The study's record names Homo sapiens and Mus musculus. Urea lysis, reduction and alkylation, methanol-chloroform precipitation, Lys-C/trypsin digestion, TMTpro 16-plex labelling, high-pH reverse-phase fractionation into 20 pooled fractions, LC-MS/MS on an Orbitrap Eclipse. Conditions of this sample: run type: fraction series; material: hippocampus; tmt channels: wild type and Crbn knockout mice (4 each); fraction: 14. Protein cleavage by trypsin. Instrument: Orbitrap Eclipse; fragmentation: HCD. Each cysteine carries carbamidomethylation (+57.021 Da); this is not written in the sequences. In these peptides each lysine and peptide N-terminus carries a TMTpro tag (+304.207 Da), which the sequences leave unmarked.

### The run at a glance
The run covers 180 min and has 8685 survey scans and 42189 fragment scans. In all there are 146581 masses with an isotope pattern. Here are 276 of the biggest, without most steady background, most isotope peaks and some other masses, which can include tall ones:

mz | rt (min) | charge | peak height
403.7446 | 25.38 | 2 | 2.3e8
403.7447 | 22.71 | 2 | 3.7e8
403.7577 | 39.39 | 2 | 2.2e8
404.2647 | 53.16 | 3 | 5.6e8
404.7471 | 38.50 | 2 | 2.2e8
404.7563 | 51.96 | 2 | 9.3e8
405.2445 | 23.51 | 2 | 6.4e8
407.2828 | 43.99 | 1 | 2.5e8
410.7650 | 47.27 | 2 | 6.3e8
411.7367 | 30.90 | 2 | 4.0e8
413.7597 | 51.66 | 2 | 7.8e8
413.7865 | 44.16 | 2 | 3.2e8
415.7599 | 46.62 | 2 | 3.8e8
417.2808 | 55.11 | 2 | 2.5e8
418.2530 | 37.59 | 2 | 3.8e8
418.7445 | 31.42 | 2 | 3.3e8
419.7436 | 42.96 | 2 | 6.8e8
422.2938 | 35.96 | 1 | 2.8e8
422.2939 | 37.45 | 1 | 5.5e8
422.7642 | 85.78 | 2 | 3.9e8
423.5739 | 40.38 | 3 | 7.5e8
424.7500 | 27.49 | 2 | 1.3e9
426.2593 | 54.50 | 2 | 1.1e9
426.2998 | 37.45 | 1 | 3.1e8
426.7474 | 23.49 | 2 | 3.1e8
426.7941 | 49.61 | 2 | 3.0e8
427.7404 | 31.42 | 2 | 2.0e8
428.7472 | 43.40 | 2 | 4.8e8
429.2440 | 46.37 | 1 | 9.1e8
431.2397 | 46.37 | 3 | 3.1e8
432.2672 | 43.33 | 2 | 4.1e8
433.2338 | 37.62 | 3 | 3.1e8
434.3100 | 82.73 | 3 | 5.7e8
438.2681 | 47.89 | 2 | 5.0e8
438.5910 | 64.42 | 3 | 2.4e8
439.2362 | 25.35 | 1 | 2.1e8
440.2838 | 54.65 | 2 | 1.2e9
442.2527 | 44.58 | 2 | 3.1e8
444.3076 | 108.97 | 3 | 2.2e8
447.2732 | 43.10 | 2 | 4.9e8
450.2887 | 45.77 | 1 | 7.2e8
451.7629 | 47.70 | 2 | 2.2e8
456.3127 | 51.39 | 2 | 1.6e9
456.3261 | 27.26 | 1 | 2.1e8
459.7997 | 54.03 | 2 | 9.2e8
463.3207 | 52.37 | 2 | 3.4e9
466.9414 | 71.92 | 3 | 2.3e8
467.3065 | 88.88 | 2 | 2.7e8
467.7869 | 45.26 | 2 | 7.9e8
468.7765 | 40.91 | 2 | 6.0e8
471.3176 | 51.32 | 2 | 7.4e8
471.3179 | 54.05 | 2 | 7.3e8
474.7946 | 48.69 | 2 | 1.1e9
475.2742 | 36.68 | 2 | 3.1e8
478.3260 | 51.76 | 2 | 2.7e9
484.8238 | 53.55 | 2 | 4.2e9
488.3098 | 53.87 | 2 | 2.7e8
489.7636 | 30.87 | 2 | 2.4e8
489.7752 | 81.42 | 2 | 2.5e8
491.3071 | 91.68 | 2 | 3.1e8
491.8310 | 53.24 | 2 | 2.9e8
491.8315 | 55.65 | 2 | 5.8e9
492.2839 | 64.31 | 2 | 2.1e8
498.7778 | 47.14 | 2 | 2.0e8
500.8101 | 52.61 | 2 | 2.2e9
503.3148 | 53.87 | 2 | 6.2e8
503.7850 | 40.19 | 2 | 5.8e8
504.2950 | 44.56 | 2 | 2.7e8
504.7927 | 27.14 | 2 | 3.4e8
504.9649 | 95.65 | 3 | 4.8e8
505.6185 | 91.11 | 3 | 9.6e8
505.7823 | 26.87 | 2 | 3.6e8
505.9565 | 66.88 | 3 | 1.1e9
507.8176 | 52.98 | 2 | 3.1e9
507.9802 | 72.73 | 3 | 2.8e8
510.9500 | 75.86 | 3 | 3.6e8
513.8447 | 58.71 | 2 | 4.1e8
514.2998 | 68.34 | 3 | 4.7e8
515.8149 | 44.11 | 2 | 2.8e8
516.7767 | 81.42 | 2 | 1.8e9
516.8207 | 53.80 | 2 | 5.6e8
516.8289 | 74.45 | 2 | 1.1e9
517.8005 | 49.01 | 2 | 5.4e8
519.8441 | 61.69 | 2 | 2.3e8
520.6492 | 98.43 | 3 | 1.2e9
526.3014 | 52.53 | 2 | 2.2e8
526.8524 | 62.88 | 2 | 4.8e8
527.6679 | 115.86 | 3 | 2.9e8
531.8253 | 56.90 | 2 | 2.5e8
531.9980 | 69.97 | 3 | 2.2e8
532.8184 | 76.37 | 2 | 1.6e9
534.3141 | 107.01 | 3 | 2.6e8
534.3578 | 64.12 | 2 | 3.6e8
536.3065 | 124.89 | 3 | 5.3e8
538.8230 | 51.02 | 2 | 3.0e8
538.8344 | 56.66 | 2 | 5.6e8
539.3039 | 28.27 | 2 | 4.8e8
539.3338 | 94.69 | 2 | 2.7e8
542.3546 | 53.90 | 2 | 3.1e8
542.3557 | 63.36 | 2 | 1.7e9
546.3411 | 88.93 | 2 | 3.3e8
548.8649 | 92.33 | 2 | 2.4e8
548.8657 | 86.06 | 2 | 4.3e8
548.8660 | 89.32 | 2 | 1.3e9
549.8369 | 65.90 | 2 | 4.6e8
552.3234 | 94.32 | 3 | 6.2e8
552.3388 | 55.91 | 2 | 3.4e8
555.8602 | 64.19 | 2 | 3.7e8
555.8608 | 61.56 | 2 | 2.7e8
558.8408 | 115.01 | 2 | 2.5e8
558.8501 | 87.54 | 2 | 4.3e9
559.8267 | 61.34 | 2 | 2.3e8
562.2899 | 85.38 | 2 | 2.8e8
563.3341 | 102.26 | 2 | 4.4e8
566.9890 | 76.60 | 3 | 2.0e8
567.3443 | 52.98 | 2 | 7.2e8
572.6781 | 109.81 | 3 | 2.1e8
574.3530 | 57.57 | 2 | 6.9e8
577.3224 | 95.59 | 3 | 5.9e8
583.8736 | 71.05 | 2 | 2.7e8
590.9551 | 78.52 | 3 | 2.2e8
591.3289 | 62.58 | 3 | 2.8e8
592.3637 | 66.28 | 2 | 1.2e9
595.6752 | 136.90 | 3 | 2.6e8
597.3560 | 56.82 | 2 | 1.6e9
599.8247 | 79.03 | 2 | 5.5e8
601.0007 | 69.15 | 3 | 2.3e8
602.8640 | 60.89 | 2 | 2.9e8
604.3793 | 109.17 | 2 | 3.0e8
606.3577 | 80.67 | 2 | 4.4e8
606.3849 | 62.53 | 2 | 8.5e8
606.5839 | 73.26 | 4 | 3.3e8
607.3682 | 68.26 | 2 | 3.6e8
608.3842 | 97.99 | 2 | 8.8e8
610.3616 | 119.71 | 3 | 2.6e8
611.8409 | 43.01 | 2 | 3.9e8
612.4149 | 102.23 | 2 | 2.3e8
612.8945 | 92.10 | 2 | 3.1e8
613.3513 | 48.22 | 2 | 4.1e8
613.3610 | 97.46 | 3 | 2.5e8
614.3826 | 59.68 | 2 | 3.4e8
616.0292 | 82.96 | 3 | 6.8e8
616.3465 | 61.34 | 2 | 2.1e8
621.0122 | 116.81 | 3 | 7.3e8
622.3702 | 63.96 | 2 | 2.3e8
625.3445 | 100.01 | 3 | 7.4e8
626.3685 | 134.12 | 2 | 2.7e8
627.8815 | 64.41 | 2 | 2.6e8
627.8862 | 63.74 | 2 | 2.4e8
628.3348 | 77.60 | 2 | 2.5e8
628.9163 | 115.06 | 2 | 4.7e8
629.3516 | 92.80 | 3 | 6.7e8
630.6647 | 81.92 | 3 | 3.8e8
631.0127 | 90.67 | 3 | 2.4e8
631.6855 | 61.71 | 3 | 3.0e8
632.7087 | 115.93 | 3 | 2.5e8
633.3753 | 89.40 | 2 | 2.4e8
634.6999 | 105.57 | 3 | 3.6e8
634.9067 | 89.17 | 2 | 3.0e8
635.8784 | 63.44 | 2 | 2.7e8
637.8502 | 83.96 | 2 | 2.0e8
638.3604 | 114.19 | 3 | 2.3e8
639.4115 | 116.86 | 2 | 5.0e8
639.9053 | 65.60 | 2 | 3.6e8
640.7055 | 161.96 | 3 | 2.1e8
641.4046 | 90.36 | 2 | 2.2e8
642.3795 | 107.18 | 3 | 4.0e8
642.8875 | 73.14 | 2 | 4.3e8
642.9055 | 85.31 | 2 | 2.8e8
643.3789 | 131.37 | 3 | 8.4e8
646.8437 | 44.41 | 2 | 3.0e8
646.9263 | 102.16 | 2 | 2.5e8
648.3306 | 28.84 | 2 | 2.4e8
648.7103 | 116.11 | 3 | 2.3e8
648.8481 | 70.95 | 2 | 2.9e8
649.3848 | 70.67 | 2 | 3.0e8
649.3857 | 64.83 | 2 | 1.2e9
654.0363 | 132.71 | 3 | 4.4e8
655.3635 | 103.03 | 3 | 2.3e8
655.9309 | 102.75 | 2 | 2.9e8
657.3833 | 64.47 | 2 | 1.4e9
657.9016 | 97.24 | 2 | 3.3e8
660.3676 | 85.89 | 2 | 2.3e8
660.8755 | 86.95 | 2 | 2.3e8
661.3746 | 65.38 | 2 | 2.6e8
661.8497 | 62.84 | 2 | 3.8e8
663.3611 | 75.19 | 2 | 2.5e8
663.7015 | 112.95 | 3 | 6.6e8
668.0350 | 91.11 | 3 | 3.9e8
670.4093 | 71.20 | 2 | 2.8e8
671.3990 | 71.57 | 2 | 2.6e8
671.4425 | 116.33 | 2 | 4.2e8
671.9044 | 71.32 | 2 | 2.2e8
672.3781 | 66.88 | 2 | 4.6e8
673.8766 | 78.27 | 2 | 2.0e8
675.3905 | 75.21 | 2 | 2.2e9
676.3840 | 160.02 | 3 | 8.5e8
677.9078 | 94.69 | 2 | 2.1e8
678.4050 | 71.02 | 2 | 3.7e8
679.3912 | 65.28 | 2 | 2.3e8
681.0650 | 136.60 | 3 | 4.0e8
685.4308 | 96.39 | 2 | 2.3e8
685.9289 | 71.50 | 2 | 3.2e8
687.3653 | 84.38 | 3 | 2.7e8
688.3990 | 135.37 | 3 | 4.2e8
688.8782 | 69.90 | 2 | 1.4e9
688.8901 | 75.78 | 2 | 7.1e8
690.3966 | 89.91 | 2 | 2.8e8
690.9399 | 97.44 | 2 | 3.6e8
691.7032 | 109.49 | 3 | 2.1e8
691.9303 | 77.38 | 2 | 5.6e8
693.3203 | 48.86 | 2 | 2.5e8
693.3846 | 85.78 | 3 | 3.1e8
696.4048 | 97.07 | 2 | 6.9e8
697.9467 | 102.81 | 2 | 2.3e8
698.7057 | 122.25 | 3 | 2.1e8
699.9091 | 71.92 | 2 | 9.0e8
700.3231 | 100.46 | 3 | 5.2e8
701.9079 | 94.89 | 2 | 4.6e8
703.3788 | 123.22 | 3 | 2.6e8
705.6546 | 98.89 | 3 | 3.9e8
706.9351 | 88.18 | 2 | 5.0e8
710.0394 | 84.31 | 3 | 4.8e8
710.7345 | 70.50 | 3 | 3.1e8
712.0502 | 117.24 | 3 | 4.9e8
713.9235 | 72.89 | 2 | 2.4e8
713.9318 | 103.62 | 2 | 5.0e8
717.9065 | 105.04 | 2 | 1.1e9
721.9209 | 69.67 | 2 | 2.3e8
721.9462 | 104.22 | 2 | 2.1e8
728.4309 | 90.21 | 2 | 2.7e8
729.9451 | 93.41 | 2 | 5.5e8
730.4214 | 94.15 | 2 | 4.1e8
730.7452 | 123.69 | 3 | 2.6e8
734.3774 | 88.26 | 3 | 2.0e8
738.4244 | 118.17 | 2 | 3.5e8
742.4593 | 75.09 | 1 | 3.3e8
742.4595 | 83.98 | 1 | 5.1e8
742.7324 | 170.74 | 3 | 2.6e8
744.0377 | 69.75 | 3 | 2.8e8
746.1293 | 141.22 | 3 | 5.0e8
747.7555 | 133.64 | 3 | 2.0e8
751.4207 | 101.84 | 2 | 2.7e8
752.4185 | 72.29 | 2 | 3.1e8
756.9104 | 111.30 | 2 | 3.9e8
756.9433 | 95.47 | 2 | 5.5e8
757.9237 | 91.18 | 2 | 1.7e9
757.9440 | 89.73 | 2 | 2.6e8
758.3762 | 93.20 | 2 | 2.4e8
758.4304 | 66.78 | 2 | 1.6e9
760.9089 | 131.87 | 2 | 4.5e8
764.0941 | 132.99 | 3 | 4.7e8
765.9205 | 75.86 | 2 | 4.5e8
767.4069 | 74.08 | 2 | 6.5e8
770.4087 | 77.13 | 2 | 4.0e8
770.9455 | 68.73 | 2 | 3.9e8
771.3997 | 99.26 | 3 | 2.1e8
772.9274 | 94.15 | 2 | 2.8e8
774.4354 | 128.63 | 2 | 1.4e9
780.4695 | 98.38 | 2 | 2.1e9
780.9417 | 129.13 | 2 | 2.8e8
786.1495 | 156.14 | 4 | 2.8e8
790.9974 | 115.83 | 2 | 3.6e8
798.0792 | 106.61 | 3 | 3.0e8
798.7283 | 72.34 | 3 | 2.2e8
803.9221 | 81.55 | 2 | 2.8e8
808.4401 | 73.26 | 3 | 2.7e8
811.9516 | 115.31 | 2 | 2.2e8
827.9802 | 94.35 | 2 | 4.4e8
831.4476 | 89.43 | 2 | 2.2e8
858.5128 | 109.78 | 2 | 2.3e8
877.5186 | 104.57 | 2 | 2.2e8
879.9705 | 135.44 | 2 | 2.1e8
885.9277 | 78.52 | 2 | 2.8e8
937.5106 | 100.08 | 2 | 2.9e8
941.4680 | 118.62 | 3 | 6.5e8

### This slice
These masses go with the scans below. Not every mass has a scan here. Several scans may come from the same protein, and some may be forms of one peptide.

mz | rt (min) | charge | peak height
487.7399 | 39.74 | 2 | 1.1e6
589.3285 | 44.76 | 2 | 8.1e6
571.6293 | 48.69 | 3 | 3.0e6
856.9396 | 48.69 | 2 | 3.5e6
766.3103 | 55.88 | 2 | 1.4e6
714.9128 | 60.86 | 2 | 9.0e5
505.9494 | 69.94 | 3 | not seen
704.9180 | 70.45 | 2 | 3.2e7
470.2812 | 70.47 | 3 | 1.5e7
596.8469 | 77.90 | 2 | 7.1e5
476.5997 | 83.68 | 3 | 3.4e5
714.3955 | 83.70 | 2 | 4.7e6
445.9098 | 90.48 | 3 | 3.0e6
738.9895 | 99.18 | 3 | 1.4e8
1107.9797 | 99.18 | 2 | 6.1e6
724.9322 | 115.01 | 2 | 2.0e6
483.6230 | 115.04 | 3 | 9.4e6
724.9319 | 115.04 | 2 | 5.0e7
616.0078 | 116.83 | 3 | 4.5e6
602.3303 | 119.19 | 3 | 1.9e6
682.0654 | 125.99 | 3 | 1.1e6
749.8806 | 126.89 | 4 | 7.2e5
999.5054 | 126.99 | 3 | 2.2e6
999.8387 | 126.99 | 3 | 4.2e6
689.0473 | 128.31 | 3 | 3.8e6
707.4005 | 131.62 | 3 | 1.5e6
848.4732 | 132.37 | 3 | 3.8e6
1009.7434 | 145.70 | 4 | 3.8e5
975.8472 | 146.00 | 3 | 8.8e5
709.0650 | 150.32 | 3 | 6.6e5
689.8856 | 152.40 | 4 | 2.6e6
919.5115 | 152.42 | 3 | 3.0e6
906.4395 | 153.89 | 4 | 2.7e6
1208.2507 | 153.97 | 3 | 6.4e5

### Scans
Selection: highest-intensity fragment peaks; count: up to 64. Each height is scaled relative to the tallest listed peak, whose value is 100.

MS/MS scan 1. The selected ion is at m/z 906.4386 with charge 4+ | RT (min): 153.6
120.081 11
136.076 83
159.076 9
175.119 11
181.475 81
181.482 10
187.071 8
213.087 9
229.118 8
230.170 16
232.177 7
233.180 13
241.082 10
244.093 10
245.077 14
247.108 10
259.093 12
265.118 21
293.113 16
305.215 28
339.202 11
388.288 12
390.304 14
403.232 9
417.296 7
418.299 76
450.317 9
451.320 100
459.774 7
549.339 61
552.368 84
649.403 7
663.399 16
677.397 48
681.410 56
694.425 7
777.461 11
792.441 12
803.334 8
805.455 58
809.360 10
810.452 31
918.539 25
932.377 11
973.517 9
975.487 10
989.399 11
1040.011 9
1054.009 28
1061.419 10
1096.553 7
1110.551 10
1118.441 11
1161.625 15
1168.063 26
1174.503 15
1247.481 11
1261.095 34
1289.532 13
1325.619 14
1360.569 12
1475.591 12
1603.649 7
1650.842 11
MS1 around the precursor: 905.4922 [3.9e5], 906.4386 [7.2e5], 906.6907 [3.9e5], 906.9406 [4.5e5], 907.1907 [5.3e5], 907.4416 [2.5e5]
Identified fragments: y1 +K at 451.32, y2 +T at 552.37, y3 +E at 681.41, y4 +E at 810.45, y5 +Y at 973.52, b1 +L at 418.30, b2 +M at 549.34, b3 +Q at 677.40, b4 +Q at 805.46, b5 +L at 918.54, b7 +QD at 1161.63, b14++ at 1054.01, b15++ +L at 1110.55, b16++ +D at 1168.06, b18++ +AD at 1261.10, b19++ +E at 1325.62, y3-H2O at 663.40, y4-H2O at 792.44, a1 at 390.30, a3 at 649.40, a4 at 777.46, internal DA-CO at 159.08, internal DA at 187.07, internal DL at 229.12, internal EE-H2O at 241.08, internal QD at 244.09, internal DE at 245.08, internal EE at 259.09, internal EY-CO at 265.12, internal EY at 293.11, imm Y at 136.08, cleaved tag at 305.22
Likeliest peptide: LMQQLQDLEECREELDADEYEETK (prob. 0.99)

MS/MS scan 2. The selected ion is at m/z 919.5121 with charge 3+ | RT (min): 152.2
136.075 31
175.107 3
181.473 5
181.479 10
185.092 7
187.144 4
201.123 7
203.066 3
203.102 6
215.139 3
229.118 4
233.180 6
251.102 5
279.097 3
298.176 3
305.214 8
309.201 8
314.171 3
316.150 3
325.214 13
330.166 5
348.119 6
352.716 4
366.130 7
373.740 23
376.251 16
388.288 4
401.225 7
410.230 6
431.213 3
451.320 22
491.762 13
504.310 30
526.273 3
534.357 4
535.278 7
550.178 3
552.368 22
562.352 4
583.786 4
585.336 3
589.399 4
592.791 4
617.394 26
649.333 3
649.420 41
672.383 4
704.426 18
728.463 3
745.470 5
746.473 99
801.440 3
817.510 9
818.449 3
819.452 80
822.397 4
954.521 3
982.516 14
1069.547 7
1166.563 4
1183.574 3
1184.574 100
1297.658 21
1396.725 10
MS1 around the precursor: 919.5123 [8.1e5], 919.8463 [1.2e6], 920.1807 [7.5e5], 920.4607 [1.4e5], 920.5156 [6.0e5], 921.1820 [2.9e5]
Identified fragments: y1 +K at 451.32, y2 +T at 552.37, y3 +P at 649.42, y3++ at 325.21, y4 +P at 746.47, y4++ at 373.74, y5 +A at 817.51, b1 +A at 376.25, b2 +Q at 504.31, b3 +L at 617.39, b4 +S at 704.43, b5 +D at 819.45, b6 +Y at 982.52, b7 +S at 1069.55, b8 +D at 1184.57, b9 +I at 1297.66, b10 +V at 1396.73, y2-H2O at 534.36, y4-H2O at 728.46, b5-H2O at 801.44, b8-H2O at 1166.56, a3 at 589.40, a6 at 954.52, internal TT-CO at 175.11, internal TT-H2O at 185.09, internal TL-CO at 187.14, internal LS at 201.12, internal SD at 203.07, internal TT at 203.10, internal TL at 215.14, internal DI at 229.12, internal YS at 251.10, internal DY at 279.10, internal LSD at 316.15, internal TLD at 330.17, internal SDY-H2O at 348.12, internal SDY at 366.13, internal TTLD at 431.21, imm Y at 136.08, cleaved tag at 305.21
Likeliest peptide: AQLSDYSDIVTTLDLAPPTK (prob. 0.99)

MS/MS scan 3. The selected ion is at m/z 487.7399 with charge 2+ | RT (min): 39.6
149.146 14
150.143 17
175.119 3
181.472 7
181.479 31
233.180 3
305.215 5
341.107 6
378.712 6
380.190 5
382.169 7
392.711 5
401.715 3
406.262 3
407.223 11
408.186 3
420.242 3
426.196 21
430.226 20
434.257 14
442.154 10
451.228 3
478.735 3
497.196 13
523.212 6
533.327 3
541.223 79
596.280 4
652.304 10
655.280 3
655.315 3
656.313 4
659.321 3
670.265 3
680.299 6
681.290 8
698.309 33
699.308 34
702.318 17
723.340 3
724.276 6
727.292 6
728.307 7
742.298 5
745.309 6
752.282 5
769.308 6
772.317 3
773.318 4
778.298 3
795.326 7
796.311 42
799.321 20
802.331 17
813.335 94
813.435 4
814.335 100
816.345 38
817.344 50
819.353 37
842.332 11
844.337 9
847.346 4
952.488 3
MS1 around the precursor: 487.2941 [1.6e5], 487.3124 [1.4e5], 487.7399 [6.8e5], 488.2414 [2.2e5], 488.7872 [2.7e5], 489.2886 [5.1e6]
Identified fragments: none made
Likeliest peptide: unassigned

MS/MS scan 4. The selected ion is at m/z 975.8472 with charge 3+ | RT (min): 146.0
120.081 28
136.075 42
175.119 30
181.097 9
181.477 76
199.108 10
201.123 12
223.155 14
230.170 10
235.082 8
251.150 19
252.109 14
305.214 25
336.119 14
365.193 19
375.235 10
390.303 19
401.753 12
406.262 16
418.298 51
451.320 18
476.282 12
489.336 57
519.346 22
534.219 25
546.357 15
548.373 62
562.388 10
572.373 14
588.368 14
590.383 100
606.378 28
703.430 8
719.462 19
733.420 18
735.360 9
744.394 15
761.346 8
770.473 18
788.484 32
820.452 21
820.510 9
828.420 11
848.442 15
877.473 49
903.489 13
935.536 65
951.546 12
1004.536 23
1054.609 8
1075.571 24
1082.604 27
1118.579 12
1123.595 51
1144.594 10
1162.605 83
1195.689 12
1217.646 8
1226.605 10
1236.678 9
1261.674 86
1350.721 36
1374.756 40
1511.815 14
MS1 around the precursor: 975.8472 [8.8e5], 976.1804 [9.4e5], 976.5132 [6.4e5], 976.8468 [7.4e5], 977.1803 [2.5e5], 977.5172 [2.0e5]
Identified fragments: y1 +R at 175.12, y3 +SL at 375.24, y4 +T at 476.28, y7 +GVT at 733.42, y8 +S at 820.45, y12 at 1226.61, b1 +L at 418.30, b2 +A at 489.34, b3 +T at 590.38, b5 +PT at 788.48, b6 +Y at 951.55, b8 +GD at 1123.60, b9 +L at 1236.68, b10 +N at 1350.72, b11++ +H at 744.39, y9-CH4SO at 903.49, y10-CH4SO at 1004.54, y11-CH4SO at 1075.57, y12-CH4SO at 1162.61, y13-CH4SO at 1261.67, y14-CH4SO at 1374.76, y15-CH4SO at 1511.82, b3-H2O at 572.37, b5-H2O at 770.47, a1 at 390.30, a3 at 562.39, internal YGD at 336.12, internal LNH at 365.19, internal PTYGD at 534.22, imm Y at 136.08, cleaved tag at 305.21
Likeliest peptide: LATPTYGDLNHLVSATM(ox)SGVTTSLR (prob. 0.99)

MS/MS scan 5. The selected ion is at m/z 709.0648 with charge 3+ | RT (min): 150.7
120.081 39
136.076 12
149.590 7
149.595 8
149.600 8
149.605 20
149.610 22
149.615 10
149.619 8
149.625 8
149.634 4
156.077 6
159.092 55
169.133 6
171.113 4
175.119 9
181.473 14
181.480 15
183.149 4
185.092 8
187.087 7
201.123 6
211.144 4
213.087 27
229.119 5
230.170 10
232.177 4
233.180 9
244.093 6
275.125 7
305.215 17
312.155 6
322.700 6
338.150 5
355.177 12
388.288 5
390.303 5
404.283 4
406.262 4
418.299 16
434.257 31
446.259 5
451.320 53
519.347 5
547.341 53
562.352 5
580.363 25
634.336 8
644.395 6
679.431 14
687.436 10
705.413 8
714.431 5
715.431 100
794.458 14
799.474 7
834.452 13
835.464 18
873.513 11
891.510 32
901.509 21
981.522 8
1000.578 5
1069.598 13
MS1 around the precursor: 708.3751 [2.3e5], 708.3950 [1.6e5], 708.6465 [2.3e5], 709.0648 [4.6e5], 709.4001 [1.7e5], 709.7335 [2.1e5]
Identified fragments: y1 +K at 451.32, y2 +E at 580.36, y3 +V at 679.43, y4 +D at 794.46, y5 +P at 891.51, y5++ at 446.26, b1 +E at 434.26, b2 +L at 547.34, b3 +P at 644.40, b4 +A at 715.43, b5 +W at 901.51, b6 +V at 1000.58, y2-H2O at 562.35, b7-H2O at 1069.60, a1 at 406.26, a2 at 519.35, a4 at 687.44, a5 at 873.51, internal LP-CO at 183.15, internal PD-CO at 185.09, internal VE-CO at 201.12, internal LP at 211.14, internal PD at 213.09, internal VE at 229.12, internal PDV at 312.16, internal PAW at 355.18, imm F at 120.08, imm W at 159.09, cleaved tag at 305.22
Likeliest peptide: ELPAWVSFPDVEK (prob. 0.99)

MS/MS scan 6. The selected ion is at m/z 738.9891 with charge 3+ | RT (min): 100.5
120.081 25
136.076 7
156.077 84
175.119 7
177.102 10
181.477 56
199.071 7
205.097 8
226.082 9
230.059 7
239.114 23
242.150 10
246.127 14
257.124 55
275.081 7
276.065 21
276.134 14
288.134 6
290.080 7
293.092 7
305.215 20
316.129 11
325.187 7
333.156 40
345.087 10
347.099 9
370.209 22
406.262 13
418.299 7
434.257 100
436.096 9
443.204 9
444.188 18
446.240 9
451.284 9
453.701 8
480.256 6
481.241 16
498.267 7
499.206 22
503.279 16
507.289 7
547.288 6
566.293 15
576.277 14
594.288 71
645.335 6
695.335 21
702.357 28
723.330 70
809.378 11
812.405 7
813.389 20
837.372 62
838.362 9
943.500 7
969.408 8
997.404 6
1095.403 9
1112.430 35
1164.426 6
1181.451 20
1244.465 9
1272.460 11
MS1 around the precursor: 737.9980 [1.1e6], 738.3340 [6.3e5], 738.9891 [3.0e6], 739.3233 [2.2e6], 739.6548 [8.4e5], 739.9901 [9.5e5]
Identified fragments: y1 +H at 156.08, y2 +T at 257.12, y3 +L at 370.21, y4 +Q at 498.27, y5 +F at 645.34, y6 +G at 702.36, y8 +LQ at 943.50, b1 +E at 434.26, b2 +C at 594.29, b3 +E at 723.33, b4 +N at 837.37, b5 +C at 997.40, b6 +D at 1112.43, b7 +C at 1272.46, y2-H2O at 239.11, y4-H2O at 480.26, y4-NH3 at 481.24, y7-H2O at 812.41, y7-NH3 at 813.39, b2-H2O at 576.28, b6-NH3 at 1095.40, a1 at 406.26, a2 at 566.29, a3 at 695.34, a4 at 809.38, a5 at 969.41, a7 at 1244.47, internal GF-CO at 177.10, internal GF at 205.10, internal LQ at 242.15, internal NC at 275.08, internal CD at 276.07, internal FQ at 276.13, internal CE at 290.08, internal QGF at 333.16, internal CDC at 436.10, internal LQGF at 446.24, imm F at 120.08, cleaved tag at 305.22
Likeliest peptide: ECENCDCLQGFQLTH (prob. 0.99)

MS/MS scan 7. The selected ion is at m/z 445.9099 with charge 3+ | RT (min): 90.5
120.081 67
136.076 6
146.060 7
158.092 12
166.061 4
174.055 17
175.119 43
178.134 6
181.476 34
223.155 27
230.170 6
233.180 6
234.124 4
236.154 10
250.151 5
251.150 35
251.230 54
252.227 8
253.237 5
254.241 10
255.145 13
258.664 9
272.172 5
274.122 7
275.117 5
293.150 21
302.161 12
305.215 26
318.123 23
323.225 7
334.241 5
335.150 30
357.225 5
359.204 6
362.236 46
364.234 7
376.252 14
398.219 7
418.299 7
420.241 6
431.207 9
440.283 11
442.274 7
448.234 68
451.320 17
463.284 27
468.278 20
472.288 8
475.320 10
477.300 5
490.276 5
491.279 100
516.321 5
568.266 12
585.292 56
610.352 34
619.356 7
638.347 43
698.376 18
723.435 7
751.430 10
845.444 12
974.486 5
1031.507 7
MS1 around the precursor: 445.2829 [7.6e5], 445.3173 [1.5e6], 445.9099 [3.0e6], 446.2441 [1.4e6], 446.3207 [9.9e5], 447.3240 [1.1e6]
Identified fragments: y1 +R at 175.12, y2 +C at 335.15, y3 +L at 448.23, y4 +H at 585.29, y4++ at 293.15, y5 +L at 698.38, y6 +F at 845.44, y7 +E at 974.49, b1 +G at 362.24, b2 +E at 491.28, b3 +F at 638.35, b4 +L at 751.43, y1-NH3 at 158.09, y2-NH3 at 318.12, y3-NH3 at 431.21, y4-NH3 at 568.27, a1 at 334.24, a2 at 463.28, a3 at 610.35, a4 at 723.44, internal LH-CO at 223.16, internal LH at 251.15, internal LC at 274.12, internal LHL at 364.23, internal FLH at 398.22, imm F at 120.08, cleaved tag at 305.22
Likeliest peptide: GEFLHLCR (prob. 0.99)

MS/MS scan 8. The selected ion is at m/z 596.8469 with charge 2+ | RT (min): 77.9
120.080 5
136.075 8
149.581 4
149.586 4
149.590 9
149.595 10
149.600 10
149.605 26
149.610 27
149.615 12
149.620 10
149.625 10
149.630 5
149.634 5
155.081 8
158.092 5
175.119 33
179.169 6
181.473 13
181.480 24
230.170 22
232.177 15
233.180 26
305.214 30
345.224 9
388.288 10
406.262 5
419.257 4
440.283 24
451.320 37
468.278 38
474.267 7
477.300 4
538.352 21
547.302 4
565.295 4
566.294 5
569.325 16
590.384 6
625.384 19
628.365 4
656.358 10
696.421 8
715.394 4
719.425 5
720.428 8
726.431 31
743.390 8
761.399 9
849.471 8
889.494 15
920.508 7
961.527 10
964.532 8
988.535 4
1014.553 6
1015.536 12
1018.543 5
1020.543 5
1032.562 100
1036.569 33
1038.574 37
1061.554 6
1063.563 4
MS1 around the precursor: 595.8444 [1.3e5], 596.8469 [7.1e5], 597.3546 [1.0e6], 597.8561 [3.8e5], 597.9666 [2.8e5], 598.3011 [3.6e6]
Identified fragments: y1 +R at 175.12, y3 +AV at 345.22, y4 +E at 474.27, b1 +T at 406.26, b2 +A at 477.30, b3 +L at 590.38, b4 +E at 719.43, y1-NH3 at 158.09, cleaved tag at 305.21
Likeliest peptide: TALEEAVR (prob. 0.90)

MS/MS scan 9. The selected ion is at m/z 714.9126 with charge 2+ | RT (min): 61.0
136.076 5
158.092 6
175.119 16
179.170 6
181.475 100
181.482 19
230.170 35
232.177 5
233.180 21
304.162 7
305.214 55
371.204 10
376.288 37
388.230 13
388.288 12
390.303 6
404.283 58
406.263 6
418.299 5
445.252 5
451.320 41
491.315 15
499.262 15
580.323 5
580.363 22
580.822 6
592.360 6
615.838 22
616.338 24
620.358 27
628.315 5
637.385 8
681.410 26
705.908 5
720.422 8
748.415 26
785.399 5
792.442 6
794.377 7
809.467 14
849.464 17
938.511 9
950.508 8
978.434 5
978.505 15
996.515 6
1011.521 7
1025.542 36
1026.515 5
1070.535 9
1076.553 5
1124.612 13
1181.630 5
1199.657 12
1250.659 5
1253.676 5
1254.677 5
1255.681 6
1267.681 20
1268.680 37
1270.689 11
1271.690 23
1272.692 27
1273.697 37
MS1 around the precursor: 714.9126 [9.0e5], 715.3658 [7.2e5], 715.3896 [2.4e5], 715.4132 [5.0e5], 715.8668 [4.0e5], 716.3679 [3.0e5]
Identified fragments: y1 +K at 451.32, y2 +E at 580.36, y3 +T at 681.41, y5 +GA at 809.47, y6 +E at 938.51, y7 +S at 1025.54, b1 +V at 404.28, b2 +S at 491.32, b3 +E at 620.36, b5 +GA at 748.42, b6 +T at 849.46, b7 +E at 978.51, y5-NH3 at 792.44, a1 at 376.29, a3 at 592.36, a5 at 720.42, a7 at 950.51, prec-H2O++ at 705.91, cleaved tag at 305.21
Likeliest peptide: VSEGATEK (prob. 0.45); or VSEGAETK (prob. 0.30)

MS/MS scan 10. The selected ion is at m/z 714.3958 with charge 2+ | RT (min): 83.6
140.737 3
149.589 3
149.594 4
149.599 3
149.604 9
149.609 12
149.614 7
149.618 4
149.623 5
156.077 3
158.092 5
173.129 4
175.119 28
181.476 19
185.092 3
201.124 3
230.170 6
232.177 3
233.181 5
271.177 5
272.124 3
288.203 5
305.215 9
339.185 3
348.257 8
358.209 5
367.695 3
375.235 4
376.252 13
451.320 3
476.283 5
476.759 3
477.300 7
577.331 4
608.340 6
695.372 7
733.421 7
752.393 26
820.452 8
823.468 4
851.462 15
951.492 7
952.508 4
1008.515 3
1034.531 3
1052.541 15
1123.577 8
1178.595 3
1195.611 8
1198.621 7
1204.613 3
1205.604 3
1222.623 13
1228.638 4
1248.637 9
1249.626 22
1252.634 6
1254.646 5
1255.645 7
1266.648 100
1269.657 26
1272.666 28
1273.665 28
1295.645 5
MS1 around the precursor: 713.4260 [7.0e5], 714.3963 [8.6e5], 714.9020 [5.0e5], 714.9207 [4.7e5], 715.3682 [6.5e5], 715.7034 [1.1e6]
Against scan 4, the neutral mass is about 1497.74 Da lighter. Shared peaks include scan 4's y1, y3, y4, y7 and y8.
Identified fragments: y1 +R at 175.12, y2 +L at 288.20, y3 +S at 375.24, y4 +T at 476.28, y5 +T at 577.33, y7 +GV at 733.42, y8 +S at 820.45, y9 +M at 951.49, y10 +T at 1052.54, b1 +A at 376.25, b2 +T at 477.30, b3 +M at 608.34, b4 +S at 695.37, b5 +G at 752.39, b6 +V at 851.46, b7 +T at 952.51, y1-NH3 at 158.09, y2-NH3 at 271.18, y3-NH3 at 358.21, y10-H2O at 1034.53, a1 at 348.26, a6 at 823.47, cleaved tag at 305.22
Likeliest peptide: ATMSGVTTSLR (prob. 0.99)

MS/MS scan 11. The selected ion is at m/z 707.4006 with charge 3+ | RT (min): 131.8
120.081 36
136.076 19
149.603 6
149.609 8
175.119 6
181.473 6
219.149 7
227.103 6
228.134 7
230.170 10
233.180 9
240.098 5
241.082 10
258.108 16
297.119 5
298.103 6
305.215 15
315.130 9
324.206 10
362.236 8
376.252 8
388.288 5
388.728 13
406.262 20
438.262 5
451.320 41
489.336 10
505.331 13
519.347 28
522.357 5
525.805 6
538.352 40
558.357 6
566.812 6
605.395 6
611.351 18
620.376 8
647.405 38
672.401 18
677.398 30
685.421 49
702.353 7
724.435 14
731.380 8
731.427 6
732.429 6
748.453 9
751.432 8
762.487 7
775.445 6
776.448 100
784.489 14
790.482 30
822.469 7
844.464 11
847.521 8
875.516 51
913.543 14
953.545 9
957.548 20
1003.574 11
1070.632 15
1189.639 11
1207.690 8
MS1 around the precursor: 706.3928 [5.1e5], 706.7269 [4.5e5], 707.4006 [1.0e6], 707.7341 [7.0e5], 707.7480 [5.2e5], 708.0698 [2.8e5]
Identified fragments: y1 +K at 451.32, y2 +S at 538.35, y3 +F at 685.42, y4 +V at 784.49, b1 +T at 406.26, b2 +L at 519.35, b3 +Q at 647.41, b4 +E at 776.45, b5 +V at 875.52, b6 +Q at 1003.57, b8 +EG at 1189.64, y5-H2O at 913.54, a4 at 748.45, a5 at 847.52, internal VQ at 228.13, internal QE-H2O at 240.10, internal QE at 258.11, internal QEG-H2O at 297.12, internal QEG at 315.13, imm F at 120.08, cleaved tag at 305.22
Likeliest peptide: TLQEVQEGFVFSK (prob. 0.99)

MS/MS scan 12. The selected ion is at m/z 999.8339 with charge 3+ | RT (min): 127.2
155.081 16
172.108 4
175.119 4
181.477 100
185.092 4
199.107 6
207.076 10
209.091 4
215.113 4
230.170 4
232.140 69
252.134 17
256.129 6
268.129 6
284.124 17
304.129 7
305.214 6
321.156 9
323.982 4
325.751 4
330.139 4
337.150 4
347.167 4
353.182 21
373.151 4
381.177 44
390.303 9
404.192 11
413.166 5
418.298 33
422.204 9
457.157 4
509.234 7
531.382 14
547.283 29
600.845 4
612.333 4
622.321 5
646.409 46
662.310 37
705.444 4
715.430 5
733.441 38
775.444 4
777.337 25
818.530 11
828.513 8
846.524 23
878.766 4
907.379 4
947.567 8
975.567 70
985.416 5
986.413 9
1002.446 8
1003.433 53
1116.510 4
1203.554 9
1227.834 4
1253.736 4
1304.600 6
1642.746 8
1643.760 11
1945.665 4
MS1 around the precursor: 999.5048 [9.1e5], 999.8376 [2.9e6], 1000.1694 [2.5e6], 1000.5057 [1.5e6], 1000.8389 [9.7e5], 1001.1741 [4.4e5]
Identified fragments: y1 +R at 175.12, y2 +G at 232.14, y3 +D at 347.17, y5 +TV at 547.28, y6 +D at 662.31, y7 +N(deam) at 777.34, y9 +PE at 1003.43, y10 +I at 1116.51, y11 +S at 1203.55, y12 +T at 1304.60, y16 at 1642.75, b1 +L at 418.30, b2 +L at 531.38, b3 +D at 646.41, b4 +S at 733.44, b5 +L at 846.52, b6 +E at 975.57, y2-NH3 at 215.11, y3-NH3 at 330.14, y9-H2O at 985.42, y9-NH3 at 986.41, b4-H2O at 715.43, b5-H2O at 828.51, a1 at 390.30, a4 at 705.44, a5 at 818.53, a6 at 947.57, internal PG at 155.08, internal PS at 185.09, internal PPG at 252.13, internal PGE at 284.12, internal EPPG at 381.18, internal PEN(deam)D at 457.16, cleaved tag at 305.21, y16 M+1 at 1643.76
Likeliest peptide: LLDSLEPPGEPGPSTSIPEN(deam)DTVDGR (prob. 0.99)

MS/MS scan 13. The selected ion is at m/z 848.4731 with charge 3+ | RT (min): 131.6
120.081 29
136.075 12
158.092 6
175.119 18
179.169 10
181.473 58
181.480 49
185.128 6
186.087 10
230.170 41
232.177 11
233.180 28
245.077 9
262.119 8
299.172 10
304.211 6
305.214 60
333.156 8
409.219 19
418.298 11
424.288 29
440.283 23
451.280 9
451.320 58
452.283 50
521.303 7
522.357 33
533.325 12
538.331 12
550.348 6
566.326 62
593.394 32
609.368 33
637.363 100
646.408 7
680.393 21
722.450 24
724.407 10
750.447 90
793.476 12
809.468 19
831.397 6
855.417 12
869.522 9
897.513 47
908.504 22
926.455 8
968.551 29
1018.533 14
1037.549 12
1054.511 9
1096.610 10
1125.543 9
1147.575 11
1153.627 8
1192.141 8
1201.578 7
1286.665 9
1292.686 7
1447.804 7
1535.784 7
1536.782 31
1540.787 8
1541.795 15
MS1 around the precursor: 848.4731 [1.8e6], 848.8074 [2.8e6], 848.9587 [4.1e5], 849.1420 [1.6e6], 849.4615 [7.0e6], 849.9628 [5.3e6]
Identified fragments: none made
Likeliest peptide: no reliable match

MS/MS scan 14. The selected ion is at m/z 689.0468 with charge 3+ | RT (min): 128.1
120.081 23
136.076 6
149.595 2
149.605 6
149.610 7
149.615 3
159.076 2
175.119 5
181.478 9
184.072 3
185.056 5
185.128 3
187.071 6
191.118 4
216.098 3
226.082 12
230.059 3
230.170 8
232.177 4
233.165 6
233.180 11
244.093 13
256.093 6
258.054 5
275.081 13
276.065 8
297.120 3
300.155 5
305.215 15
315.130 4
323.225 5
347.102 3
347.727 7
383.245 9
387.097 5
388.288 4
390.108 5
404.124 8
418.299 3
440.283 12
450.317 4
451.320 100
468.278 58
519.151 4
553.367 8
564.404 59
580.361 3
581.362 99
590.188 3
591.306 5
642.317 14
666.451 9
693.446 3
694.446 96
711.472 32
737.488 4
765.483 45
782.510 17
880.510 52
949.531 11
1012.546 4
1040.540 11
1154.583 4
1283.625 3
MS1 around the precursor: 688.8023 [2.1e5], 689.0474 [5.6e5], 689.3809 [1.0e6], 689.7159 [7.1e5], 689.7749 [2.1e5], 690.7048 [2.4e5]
Identified fragments: y1 +K at 451.32, y2 +I at 564.40, y3 +F at 711.47, y4 +A at 782.51, b1 +Y at 468.28, b2 +L at 581.36, b3 +L at 694.45, b4 +A at 765.48, b5 +D at 880.51, b6 +C at 1040.54, b7 +N at 1154.58, b8 +E at 1283.63, y3-NH3++ at 347.73, y4-NH3++ at 383.25, y8-NH3++ at 642.32, a1 at 440.28, a2 at 553.37, a3 at 666.45, a4 at 737.49, a6 at 1012.55, internal AD-CO at 159.08, internal LA at 185.13, internal AD at 187.07, internal NE-CO at 216.10, internal NE-H2O at 226.08, internal NE at 244.09, internal CN at 275.08, internal DC at 276.07, internal NEA-H2O at 297.12, internal LAD at 300.16, internal NEA at 315.13, internal ADC at 347.10, internal DCN at 390.11, internal CNE at 404.12, internal DCNE at 519.15, imm F at 120.08, imm Y at 136.08, cleaved tag at 305.22
Likeliest peptide: YLLADCNEAFIK (prob. 0.99)

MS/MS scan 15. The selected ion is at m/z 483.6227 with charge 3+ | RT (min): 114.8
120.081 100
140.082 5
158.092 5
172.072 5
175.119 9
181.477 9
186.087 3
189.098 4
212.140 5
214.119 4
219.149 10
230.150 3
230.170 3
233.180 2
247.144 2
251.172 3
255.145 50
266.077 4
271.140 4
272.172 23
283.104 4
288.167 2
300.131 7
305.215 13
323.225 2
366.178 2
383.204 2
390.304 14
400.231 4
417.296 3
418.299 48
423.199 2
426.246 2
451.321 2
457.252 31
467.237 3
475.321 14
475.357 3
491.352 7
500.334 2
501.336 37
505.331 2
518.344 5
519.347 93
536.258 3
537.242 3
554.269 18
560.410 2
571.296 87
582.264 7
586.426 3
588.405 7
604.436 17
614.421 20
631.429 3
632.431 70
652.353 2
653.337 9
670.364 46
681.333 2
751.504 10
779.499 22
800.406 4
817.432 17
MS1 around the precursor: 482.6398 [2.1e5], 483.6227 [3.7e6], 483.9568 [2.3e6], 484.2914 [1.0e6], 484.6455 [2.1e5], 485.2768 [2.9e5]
Identified fragments: y1 +R at 175.12, y2 +P at 272.17, y3 +Q at 400.23, y4 +G at 457.25, y5 +N at 571.30, y6 +V at 670.36, y7 +F at 817.43, b1 +L at 418.30, b2 +T at 519.35, b3 +L at 632.43, b4 +F at 779.50, y1-NH3 at 158.09, y2-NH3 at 255.15, y3-NH3 at 383.20, y5-NH3 at 554.27, y6-NH3 at 653.34, y7-NH3 at 800.41, b2-H2O at 501.34, b3-H2O at 614.42, a1 at 390.30, a2 at 491.35, a3 at 604.44, a4 at 751.50, internal NG at 172.07, internal GQ at 186.09, internal VN at 214.12, internal FV-CO at 219.15, internal FV at 247.14, internal VNG at 271.14, internal NGQ at 300.13, imm F at 120.08, cleaved tag at 305.22
Likeliest peptide: LTLFVNGQPR (prob. 0.99)

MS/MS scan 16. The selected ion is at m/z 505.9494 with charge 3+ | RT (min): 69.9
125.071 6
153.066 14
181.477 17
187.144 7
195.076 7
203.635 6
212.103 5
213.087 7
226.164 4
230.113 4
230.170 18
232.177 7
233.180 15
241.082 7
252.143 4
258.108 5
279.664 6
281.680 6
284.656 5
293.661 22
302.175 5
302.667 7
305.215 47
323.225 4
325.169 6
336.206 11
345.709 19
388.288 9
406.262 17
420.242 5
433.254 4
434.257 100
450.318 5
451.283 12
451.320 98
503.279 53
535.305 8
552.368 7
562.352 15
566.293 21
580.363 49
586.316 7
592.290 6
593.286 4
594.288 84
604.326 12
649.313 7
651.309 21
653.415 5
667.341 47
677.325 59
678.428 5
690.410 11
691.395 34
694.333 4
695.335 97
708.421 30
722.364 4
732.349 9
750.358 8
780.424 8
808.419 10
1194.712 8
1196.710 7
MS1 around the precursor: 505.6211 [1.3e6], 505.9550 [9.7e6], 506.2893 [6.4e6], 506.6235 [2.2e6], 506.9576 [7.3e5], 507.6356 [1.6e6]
Identified fragments: y1 +K at 451.32, y1++ at 226.16, y2 +E at 580.36, y3 +Q at 708.42, b1 +E at 434.26, b2 +C at 594.29, b3 +T at 695.34, b4 +I at 808.42, y2-H2O at 562.35, y2-H2O++ at 281.68, y3-H2O at 690.41, y3-NH3 at 691.40, y3-H2O++ at 345.71, b3-H2O at 677.33, a1 at 406.26, a2 at 566.29, a3 at 667.34, a4 at 780.42, internal QE-CO at 230.11, internal QE at 258.11, cleaved tag at 305.22
Likeliest peptide: ECTIQEK (prob. 0.98)
Apparently also in the isolation window: DGDGTITTK/3 at m/z 505.95, with y2 at 552.37, b3 at 592.29, b4 at 649.31, y3 at 653.42, b5 at 750.36

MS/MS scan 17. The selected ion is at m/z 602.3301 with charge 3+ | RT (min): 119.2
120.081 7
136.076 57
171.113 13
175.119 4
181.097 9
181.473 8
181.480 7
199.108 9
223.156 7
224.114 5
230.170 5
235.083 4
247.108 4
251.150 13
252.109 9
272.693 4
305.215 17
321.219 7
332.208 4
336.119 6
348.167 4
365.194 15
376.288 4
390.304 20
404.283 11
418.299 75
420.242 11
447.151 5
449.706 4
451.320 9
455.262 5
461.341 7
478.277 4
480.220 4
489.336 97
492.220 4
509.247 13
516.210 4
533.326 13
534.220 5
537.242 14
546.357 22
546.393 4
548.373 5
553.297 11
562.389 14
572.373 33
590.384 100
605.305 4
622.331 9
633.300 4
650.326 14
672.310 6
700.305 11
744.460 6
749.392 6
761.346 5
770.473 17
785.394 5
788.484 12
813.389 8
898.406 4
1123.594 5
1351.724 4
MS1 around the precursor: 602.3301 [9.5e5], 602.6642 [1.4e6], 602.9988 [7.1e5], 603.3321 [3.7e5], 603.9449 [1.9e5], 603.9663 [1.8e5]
Against scan 4, this peptide measures about 1120.55 Da lighter. Shared peaks include that scan's b1, b2, b3, b5 and b8.
Identified fragments: y4 at 455.26, b1 +L at 418.30, b2 +A at 489.34, b3 +T at 590.38, b5 +PT at 788.48, b8 +YGD at 1123.59, b3-H2O at 572.37, b5-H2O at 770.47, a1 at 390.30, a2 at 461.34, a3 at 562.39, internal TP-CO at 171.11, internal TP-H2O at 181.10, internal TP at 199.11, internal HL-CO at 223.16, internal NH-CO at 224.11, internal HL at 251.15, internal NH at 252.11, internal YGD at 336.12, internal LNH at 365.19, internal LNHL at 478.28, internal DLNH at 480.22, internal PTYGD at 534.22, imm Y at 136.08, cleaved tag at 305.22
Likeliest peptide: LATPTYGDLNHLVS (prob. 0.80)

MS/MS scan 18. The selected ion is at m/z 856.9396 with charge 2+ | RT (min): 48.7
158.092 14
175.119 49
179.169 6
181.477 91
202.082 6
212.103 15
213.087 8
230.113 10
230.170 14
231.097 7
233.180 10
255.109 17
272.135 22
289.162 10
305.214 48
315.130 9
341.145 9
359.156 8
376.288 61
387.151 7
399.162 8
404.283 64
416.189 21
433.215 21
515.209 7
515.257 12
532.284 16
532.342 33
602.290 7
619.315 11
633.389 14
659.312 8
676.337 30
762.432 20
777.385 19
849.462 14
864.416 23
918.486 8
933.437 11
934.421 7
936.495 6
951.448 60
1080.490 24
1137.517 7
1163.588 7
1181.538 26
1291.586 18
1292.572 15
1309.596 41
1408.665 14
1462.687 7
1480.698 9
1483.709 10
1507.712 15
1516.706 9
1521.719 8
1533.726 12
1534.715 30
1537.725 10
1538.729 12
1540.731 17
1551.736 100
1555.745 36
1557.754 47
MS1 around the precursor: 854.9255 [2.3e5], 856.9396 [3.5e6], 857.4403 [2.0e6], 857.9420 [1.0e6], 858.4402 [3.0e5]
Identified fragments: y1 +R at 175.12, y2 +N at 289.16, y4 +GS at 433.22, y5 +V at 532.28, y6 +S at 619.32, y7 +G at 676.34, y8 +T at 777.39, y9 +S at 864.42, y10 +S at 951.45, y11 +E at 1080.49, y12 +T at 1181.54, y13 +Q at 1309.60, b1 +V at 404.28, b2 +Q at 532.34, b3 +T at 633.39, b4 +E at 762.43, b5 +S at 849.46, b6 +S at 936.50, y1-NH3 at 158.09, y2-NH3 at 272.14, y4-NH3 at 416.19, y5-NH3 at 515.26, y6-NH3 at 602.29, y7-NH3 at 659.31, y10-H2O at 933.44, y10-NH3 at 934.42, y13-H2O at 1291.59, y13-NH3 at 1292.57, b6-H2O at 918.49, b9-H2O at 1163.59, a1 at 376.29, internal SN at 202.08, internal QT-H2O at 212.10, internal TE-H2O at 213.09, internal QT at 230.11, internal TE at 231.10, internal QTE-H2O at 341.15, internal QTE at 359.16, cleaved tag at 305.21
Likeliest peptide: VQTESSTGSVGSNR (prob. 0.99)

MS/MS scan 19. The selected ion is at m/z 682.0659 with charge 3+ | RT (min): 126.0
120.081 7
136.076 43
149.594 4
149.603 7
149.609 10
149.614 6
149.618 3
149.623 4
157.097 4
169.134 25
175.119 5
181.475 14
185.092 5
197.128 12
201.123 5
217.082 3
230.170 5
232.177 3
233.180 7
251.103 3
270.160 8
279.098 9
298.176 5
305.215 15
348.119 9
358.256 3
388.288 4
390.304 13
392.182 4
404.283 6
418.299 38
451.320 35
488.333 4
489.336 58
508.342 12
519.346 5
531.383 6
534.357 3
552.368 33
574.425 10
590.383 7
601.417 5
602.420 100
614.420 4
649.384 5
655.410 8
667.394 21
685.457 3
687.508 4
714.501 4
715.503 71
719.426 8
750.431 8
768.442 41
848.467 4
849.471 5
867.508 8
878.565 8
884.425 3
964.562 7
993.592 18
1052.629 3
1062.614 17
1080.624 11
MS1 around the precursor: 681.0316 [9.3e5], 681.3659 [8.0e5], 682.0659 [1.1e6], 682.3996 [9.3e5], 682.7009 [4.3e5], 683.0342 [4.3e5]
Identified fragments: y1 +K at 451.32, y2 +T at 552.37, y3 +D at 667.39, y4 +T at 768.44, y5 +V at 867.51, y6 +P at 964.56, b1 +I at 418.30, b2 +A at 489.34, b3 +I at 602.42, b4 +I at 715.50, b5 +Y at 878.57, b6 +D at 993.59, b7 +S at 1080.62, y2-H2O at 534.36, y3-H2O at 649.38, y4-H2O at 750.43, b7-H2O at 1062.61, a1 at 390.30, a3 at 574.43, a4 at 687.51, a7 at 1052.63, internal SP-CO at 157.10, internal PV-CO at 169.13, internal SP at 185.09, internal PV at 197.13, internal VT at 201.12, internal TD at 217.08, internal YD-CO at 251.10, internal YD at 279.10, internal PVT at 298.18, internal IYD at 392.18, imm Y at 136.08, cleaved tag at 305.22
Likeliest peptide: IAIIYDSPVTDTK (prob. 0.99)
Apparently also in the isolation window: ITAEEM(ox)YDIFGK/3 at m/z 681.03, with y2 at 508.34, b2 at 519.35, b3 at 590.38, y3 at 655.41, b4 at 719.43, b5 at 848.47

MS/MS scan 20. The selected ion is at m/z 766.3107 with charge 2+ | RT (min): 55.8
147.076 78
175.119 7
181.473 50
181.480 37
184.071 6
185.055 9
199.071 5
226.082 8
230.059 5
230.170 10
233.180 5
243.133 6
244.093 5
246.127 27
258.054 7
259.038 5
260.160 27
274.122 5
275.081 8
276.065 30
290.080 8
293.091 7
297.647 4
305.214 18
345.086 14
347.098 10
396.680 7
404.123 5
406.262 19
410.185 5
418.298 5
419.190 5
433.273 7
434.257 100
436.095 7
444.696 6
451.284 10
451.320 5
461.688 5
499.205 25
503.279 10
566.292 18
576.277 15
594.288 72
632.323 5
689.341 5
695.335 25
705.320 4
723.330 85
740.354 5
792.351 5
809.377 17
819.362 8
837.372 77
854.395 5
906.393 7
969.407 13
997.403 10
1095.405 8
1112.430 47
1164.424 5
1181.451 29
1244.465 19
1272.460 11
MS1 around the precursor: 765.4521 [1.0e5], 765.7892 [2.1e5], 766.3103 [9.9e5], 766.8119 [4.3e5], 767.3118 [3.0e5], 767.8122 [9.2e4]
Compared with scan 6, the neutral mass is about 683.34 Da lighter. The peaks in common include scan 6's b1, b2, b3, b4, b5, b6 and b7. Shifted by that mass: scan 6's y8 to 260.16 (y2 here).
Identified fragments: y1 +Q at 147.08, y2 +L at 260.16, b1 +E at 434.26, b2 +C at 594.29, b3 +E at 723.33, b4 +N at 837.37, b5 +C at 997.40, b6 +D at 1112.43, b7 +C at 1272.46, y2-NH3 at 243.13, b2-H2O at 576.28, b3-H2O at 705.32, b4-H2O at 819.36, b6-NH3 at 1095.41, a1 at 406.26, a2 at 566.29, a3 at 695.34, a4 at 809.38, a5 at 969.41, a7 at 1244.47, internal EN-H2O at 226.08, internal EN at 244.09, internal CL-CO at 246.13, internal CL at 274.12, internal NC at 275.08, internal CD at 276.07, internal CE at 290.08, internal CEN at 404.12, internal CDC at 436.10, cleaved tag at 305.21
Likeliest peptide: ECENCDCLQ (prob. 0.99)

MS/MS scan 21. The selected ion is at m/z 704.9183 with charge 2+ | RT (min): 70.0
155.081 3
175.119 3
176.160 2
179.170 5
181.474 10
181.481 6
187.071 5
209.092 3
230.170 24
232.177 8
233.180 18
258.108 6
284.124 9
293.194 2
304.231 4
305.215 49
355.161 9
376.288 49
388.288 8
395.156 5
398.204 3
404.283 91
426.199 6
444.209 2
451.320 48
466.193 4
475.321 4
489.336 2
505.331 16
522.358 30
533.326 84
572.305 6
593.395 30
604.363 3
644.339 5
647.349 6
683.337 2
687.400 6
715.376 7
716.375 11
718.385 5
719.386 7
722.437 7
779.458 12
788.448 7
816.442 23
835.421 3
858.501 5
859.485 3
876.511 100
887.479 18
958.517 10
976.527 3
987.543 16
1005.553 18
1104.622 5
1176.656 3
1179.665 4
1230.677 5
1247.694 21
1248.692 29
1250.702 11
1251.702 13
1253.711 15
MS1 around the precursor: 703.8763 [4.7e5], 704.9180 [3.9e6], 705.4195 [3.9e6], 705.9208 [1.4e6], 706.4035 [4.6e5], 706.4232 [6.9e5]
Identified fragments: y1 +K at 451.32, y2 +A at 522.36, y3 +A at 593.40, y4 +E at 722.44, y5 +G at 779.46, y6 +P at 876.51, y7 +E at 1005.55, b1 +V at 404.28, b2 +E at 533.33, b4 +PG at 687.40, b5 +E at 816.44, b6 +A at 887.48, b7 +A at 958.52, y6-H2O at 858.50, y6-NH3 at 859.49, y7-H2O at 987.54, a1 at 376.29, a2 at 505.33, a5 at 788.45, internal PG at 155.08, internal GE at 187.07, internal GEA at 258.11, internal EPG at 284.12, internal PGEA at 355.16, internal PGEAA at 426.20, cleaved tag at 305.22
Likeliest peptide: VEPGEAAK (prob. 0.99)

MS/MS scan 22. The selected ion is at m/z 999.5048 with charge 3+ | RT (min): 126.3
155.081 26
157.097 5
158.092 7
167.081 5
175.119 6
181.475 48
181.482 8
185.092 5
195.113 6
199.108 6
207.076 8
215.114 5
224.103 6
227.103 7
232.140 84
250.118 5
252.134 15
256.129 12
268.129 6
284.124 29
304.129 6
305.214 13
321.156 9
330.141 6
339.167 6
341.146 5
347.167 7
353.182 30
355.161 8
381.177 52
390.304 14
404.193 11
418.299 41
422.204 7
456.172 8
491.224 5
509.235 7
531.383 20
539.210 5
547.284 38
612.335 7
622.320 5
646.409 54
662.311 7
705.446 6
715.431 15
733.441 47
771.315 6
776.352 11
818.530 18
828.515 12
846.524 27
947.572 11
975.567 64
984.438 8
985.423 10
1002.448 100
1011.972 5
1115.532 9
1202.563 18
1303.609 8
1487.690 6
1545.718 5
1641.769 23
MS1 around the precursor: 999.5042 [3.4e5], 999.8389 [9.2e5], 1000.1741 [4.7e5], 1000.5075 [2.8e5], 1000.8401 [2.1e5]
Relative to scan 12, the neutral mass is about 0.99 Da lighter. Shared peaks include that scan's b4, b5, b6, y1, y2, y3, y5 and y6. Shifted by that mass: scan 12's y7 to 776.35, y9 to 1002.45, y10 to 1115.53, y11 to 1202.56, y12 to 1303.61.
Identified fragments: y1 +R at 175.12, y2 +G at 232.14, y3 +D at 347.17, y5 +TV at 547.28, y6 +D at 662.31, y7 +N at 776.35, y9 +PE at 1002.45, y10 +I at 1115.53, y11 +S at 1202.56, y12 +T at 1303.61, y14 +PS at 1487.69, y16 +PG at 1641.77, b1 +L at 418.30, b2 +L at 531.38, b3 +D at 646.41, b4 +S at 733.44, b5 +L at 846.52, b6 +E at 975.57, y1-NH3 at 158.09, y2-NH3 at 215.11, y3-NH3 at 330.14, y9-H2O at 984.44, y9-NH3 at 985.42, b4-H2O at 715.43, b5-H2O at 828.52, a1 at 390.30, a4 at 705.45, a5 at 818.53, a6 at 947.57, internal PG at 155.08, internal PS-CO at 157.10, internal PS-H2O at 167.08, internal PS at 185.09, internal PP at 195.11, internal EP-CO at 199.11, internal EP at 227.10, internal PPG at 252.13, internal PGE at 284.12, internal PGPS at 339.17, internal PEN at 341.15, internal EPPG at 381.18, internal PEND at 456.17, cleaved tag at 305.21
Likeliest peptide: LLDSLEPPGEPGPSTSIPENDTVDGR (prob. 0.99)

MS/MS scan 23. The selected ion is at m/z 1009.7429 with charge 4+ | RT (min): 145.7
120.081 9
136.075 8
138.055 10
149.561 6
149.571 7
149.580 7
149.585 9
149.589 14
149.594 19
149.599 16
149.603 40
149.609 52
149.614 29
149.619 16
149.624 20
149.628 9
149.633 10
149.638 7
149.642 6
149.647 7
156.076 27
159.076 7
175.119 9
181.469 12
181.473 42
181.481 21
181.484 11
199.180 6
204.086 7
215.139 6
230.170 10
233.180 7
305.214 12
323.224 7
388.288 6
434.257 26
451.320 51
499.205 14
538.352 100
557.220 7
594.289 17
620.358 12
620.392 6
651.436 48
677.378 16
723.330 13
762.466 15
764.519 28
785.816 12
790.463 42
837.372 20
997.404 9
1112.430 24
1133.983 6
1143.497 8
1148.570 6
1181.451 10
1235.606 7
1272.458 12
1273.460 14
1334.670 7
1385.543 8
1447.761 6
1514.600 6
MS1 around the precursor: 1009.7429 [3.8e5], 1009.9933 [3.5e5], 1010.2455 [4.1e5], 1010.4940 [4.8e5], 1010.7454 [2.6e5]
Compared with scan 6, this peptide measures about 1821.00 Da heavier. The peaks in common include that scan's b1, b2, b3, b4, b5, b6 and b7.
Identified fragments: y1 +K at 451.32, y2 +S at 538.35, y3 +I at 651.44, y4 +L at 764.52, b1 +E at 434.26, b2 +C at 594.29, b3 +E at 723.33, b4 +N at 837.37, b5 +C at 997.40, b6 +D at 1112.43, b7 +C at 1272.46, b8 +L at 1385.54, b16-NH3++ at 1133.98, imm F at 120.08, cleaved tag at 305.21, b7 M+1 at 1273.46
Likeliest peptide: ECENCDCLQGFQLTHSLGGGTGSGMGTLLISK (prob. 0.90)

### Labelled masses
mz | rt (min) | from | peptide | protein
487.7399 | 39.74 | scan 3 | unlabelled | -
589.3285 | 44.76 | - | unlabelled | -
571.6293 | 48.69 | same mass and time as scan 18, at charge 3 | VQTESSTGSVGSNR | Pelo
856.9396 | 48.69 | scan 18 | VQTESSTGSVGSNR | Pelo
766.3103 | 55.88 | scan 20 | ECENCDCLQ | Tubb3
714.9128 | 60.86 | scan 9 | VSEGATEK (only a guess) | -
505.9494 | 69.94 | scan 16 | ECTIQEK | Phf5a
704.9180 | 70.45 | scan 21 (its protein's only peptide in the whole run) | VEPGEAAK | UPF0690 protein C1orf52 homolog (Q9CWU4) (rests on one peptide)
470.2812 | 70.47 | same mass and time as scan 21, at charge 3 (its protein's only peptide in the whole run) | VEPGEAAK | UPF0690 protein C1orf52 homolog (Q9CWU4) (rests on one peptide)
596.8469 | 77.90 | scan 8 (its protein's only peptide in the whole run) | TALEEAVR | Mblac1 (rests on one peptide)
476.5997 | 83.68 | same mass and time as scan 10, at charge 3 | ATMSGVTTSLR | Tubb3 (or a close relative)
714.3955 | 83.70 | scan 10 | ATMSGVTTSLR | Tubb3 (or a close relative)
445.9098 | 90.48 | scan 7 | GEFLHLCR | Thoc2
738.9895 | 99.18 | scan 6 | ECENCDCLQGFQLTH | Tubb3
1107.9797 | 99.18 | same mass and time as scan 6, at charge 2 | ECENCDCLQGFQLTH | Tubb3
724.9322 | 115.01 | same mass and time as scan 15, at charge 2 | LTLFVNGQPR | Tfg
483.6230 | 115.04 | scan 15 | LTLFVNGQPR | Tfg
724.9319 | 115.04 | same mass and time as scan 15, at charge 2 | LTLFVNGQPR | Tfg
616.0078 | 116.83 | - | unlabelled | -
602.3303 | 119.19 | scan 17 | LATPTYGDLNHLVS (uncertain) | Tubb3, if the peptide is right
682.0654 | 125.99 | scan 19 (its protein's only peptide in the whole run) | IAIIYDSPVTDTK | Acss3 (rests on one peptide)
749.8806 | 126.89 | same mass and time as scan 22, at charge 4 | LLDSLEPPGEPGPSTSIPENDTVDGR | Tfg
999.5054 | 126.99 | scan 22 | LLDSLEPPGEPGPSTSIPENDTVDGR | Tfg
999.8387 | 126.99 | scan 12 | LLDSLEPPGEPGPSTSIPEN(deam)DTVDGR | Tfg
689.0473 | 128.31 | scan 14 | YLLADCNEAFIK | Rad21
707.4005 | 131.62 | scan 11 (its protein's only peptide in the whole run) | TLQEVQEGFVFSK | Lyst (rests on one peptide)
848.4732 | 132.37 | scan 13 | unlabelled | -
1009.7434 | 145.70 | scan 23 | ECENCDCLQGFQLTHSLGGGTGSGMGTLLISK | Tubb3
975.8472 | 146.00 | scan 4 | LATPTYGDLNHLVSATM(ox)SGVTTSLR | Tubb3
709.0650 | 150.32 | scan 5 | ELPAWVSFPDVEK | Esyt1
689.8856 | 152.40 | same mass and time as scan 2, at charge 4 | AQLSDYSDIVTTLDLAPPTK | Rad21
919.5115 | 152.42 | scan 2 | AQLSDYSDIVTTLDLAPPTK | Rad21
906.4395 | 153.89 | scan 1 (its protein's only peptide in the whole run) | LMQQLQDLEECREELDADEYEETK | Lzic (rests on one peptide)
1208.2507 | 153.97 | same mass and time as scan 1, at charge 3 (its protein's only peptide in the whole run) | LMQQLQDLEECREELDADEYEETK | Lzic (rests on one peptide)

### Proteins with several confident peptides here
- Scans 2 and 14: 2 peptides of Double-strand-break repair protein rad21 homolog (Rad21, Q61550). These scans cover residues 73-84 and 339-358 of its 635 residues.
- Scans 4, 6, 10, 20 and 23: 5 peptides of Tubulin beta-3 chain (Tubb3, Q9ERD7). These scans cover residues 123-154 and 217-241 of its 450 residues. 1 of the peptides could also come from a close relative. Scan 17 may belong here too.
- Scans 12, 15 and 22: 2 peptides of TFG protein (Tfg, Q9Z1A1). These scans cover residues 86-95 and 119-144 of its 397 residues.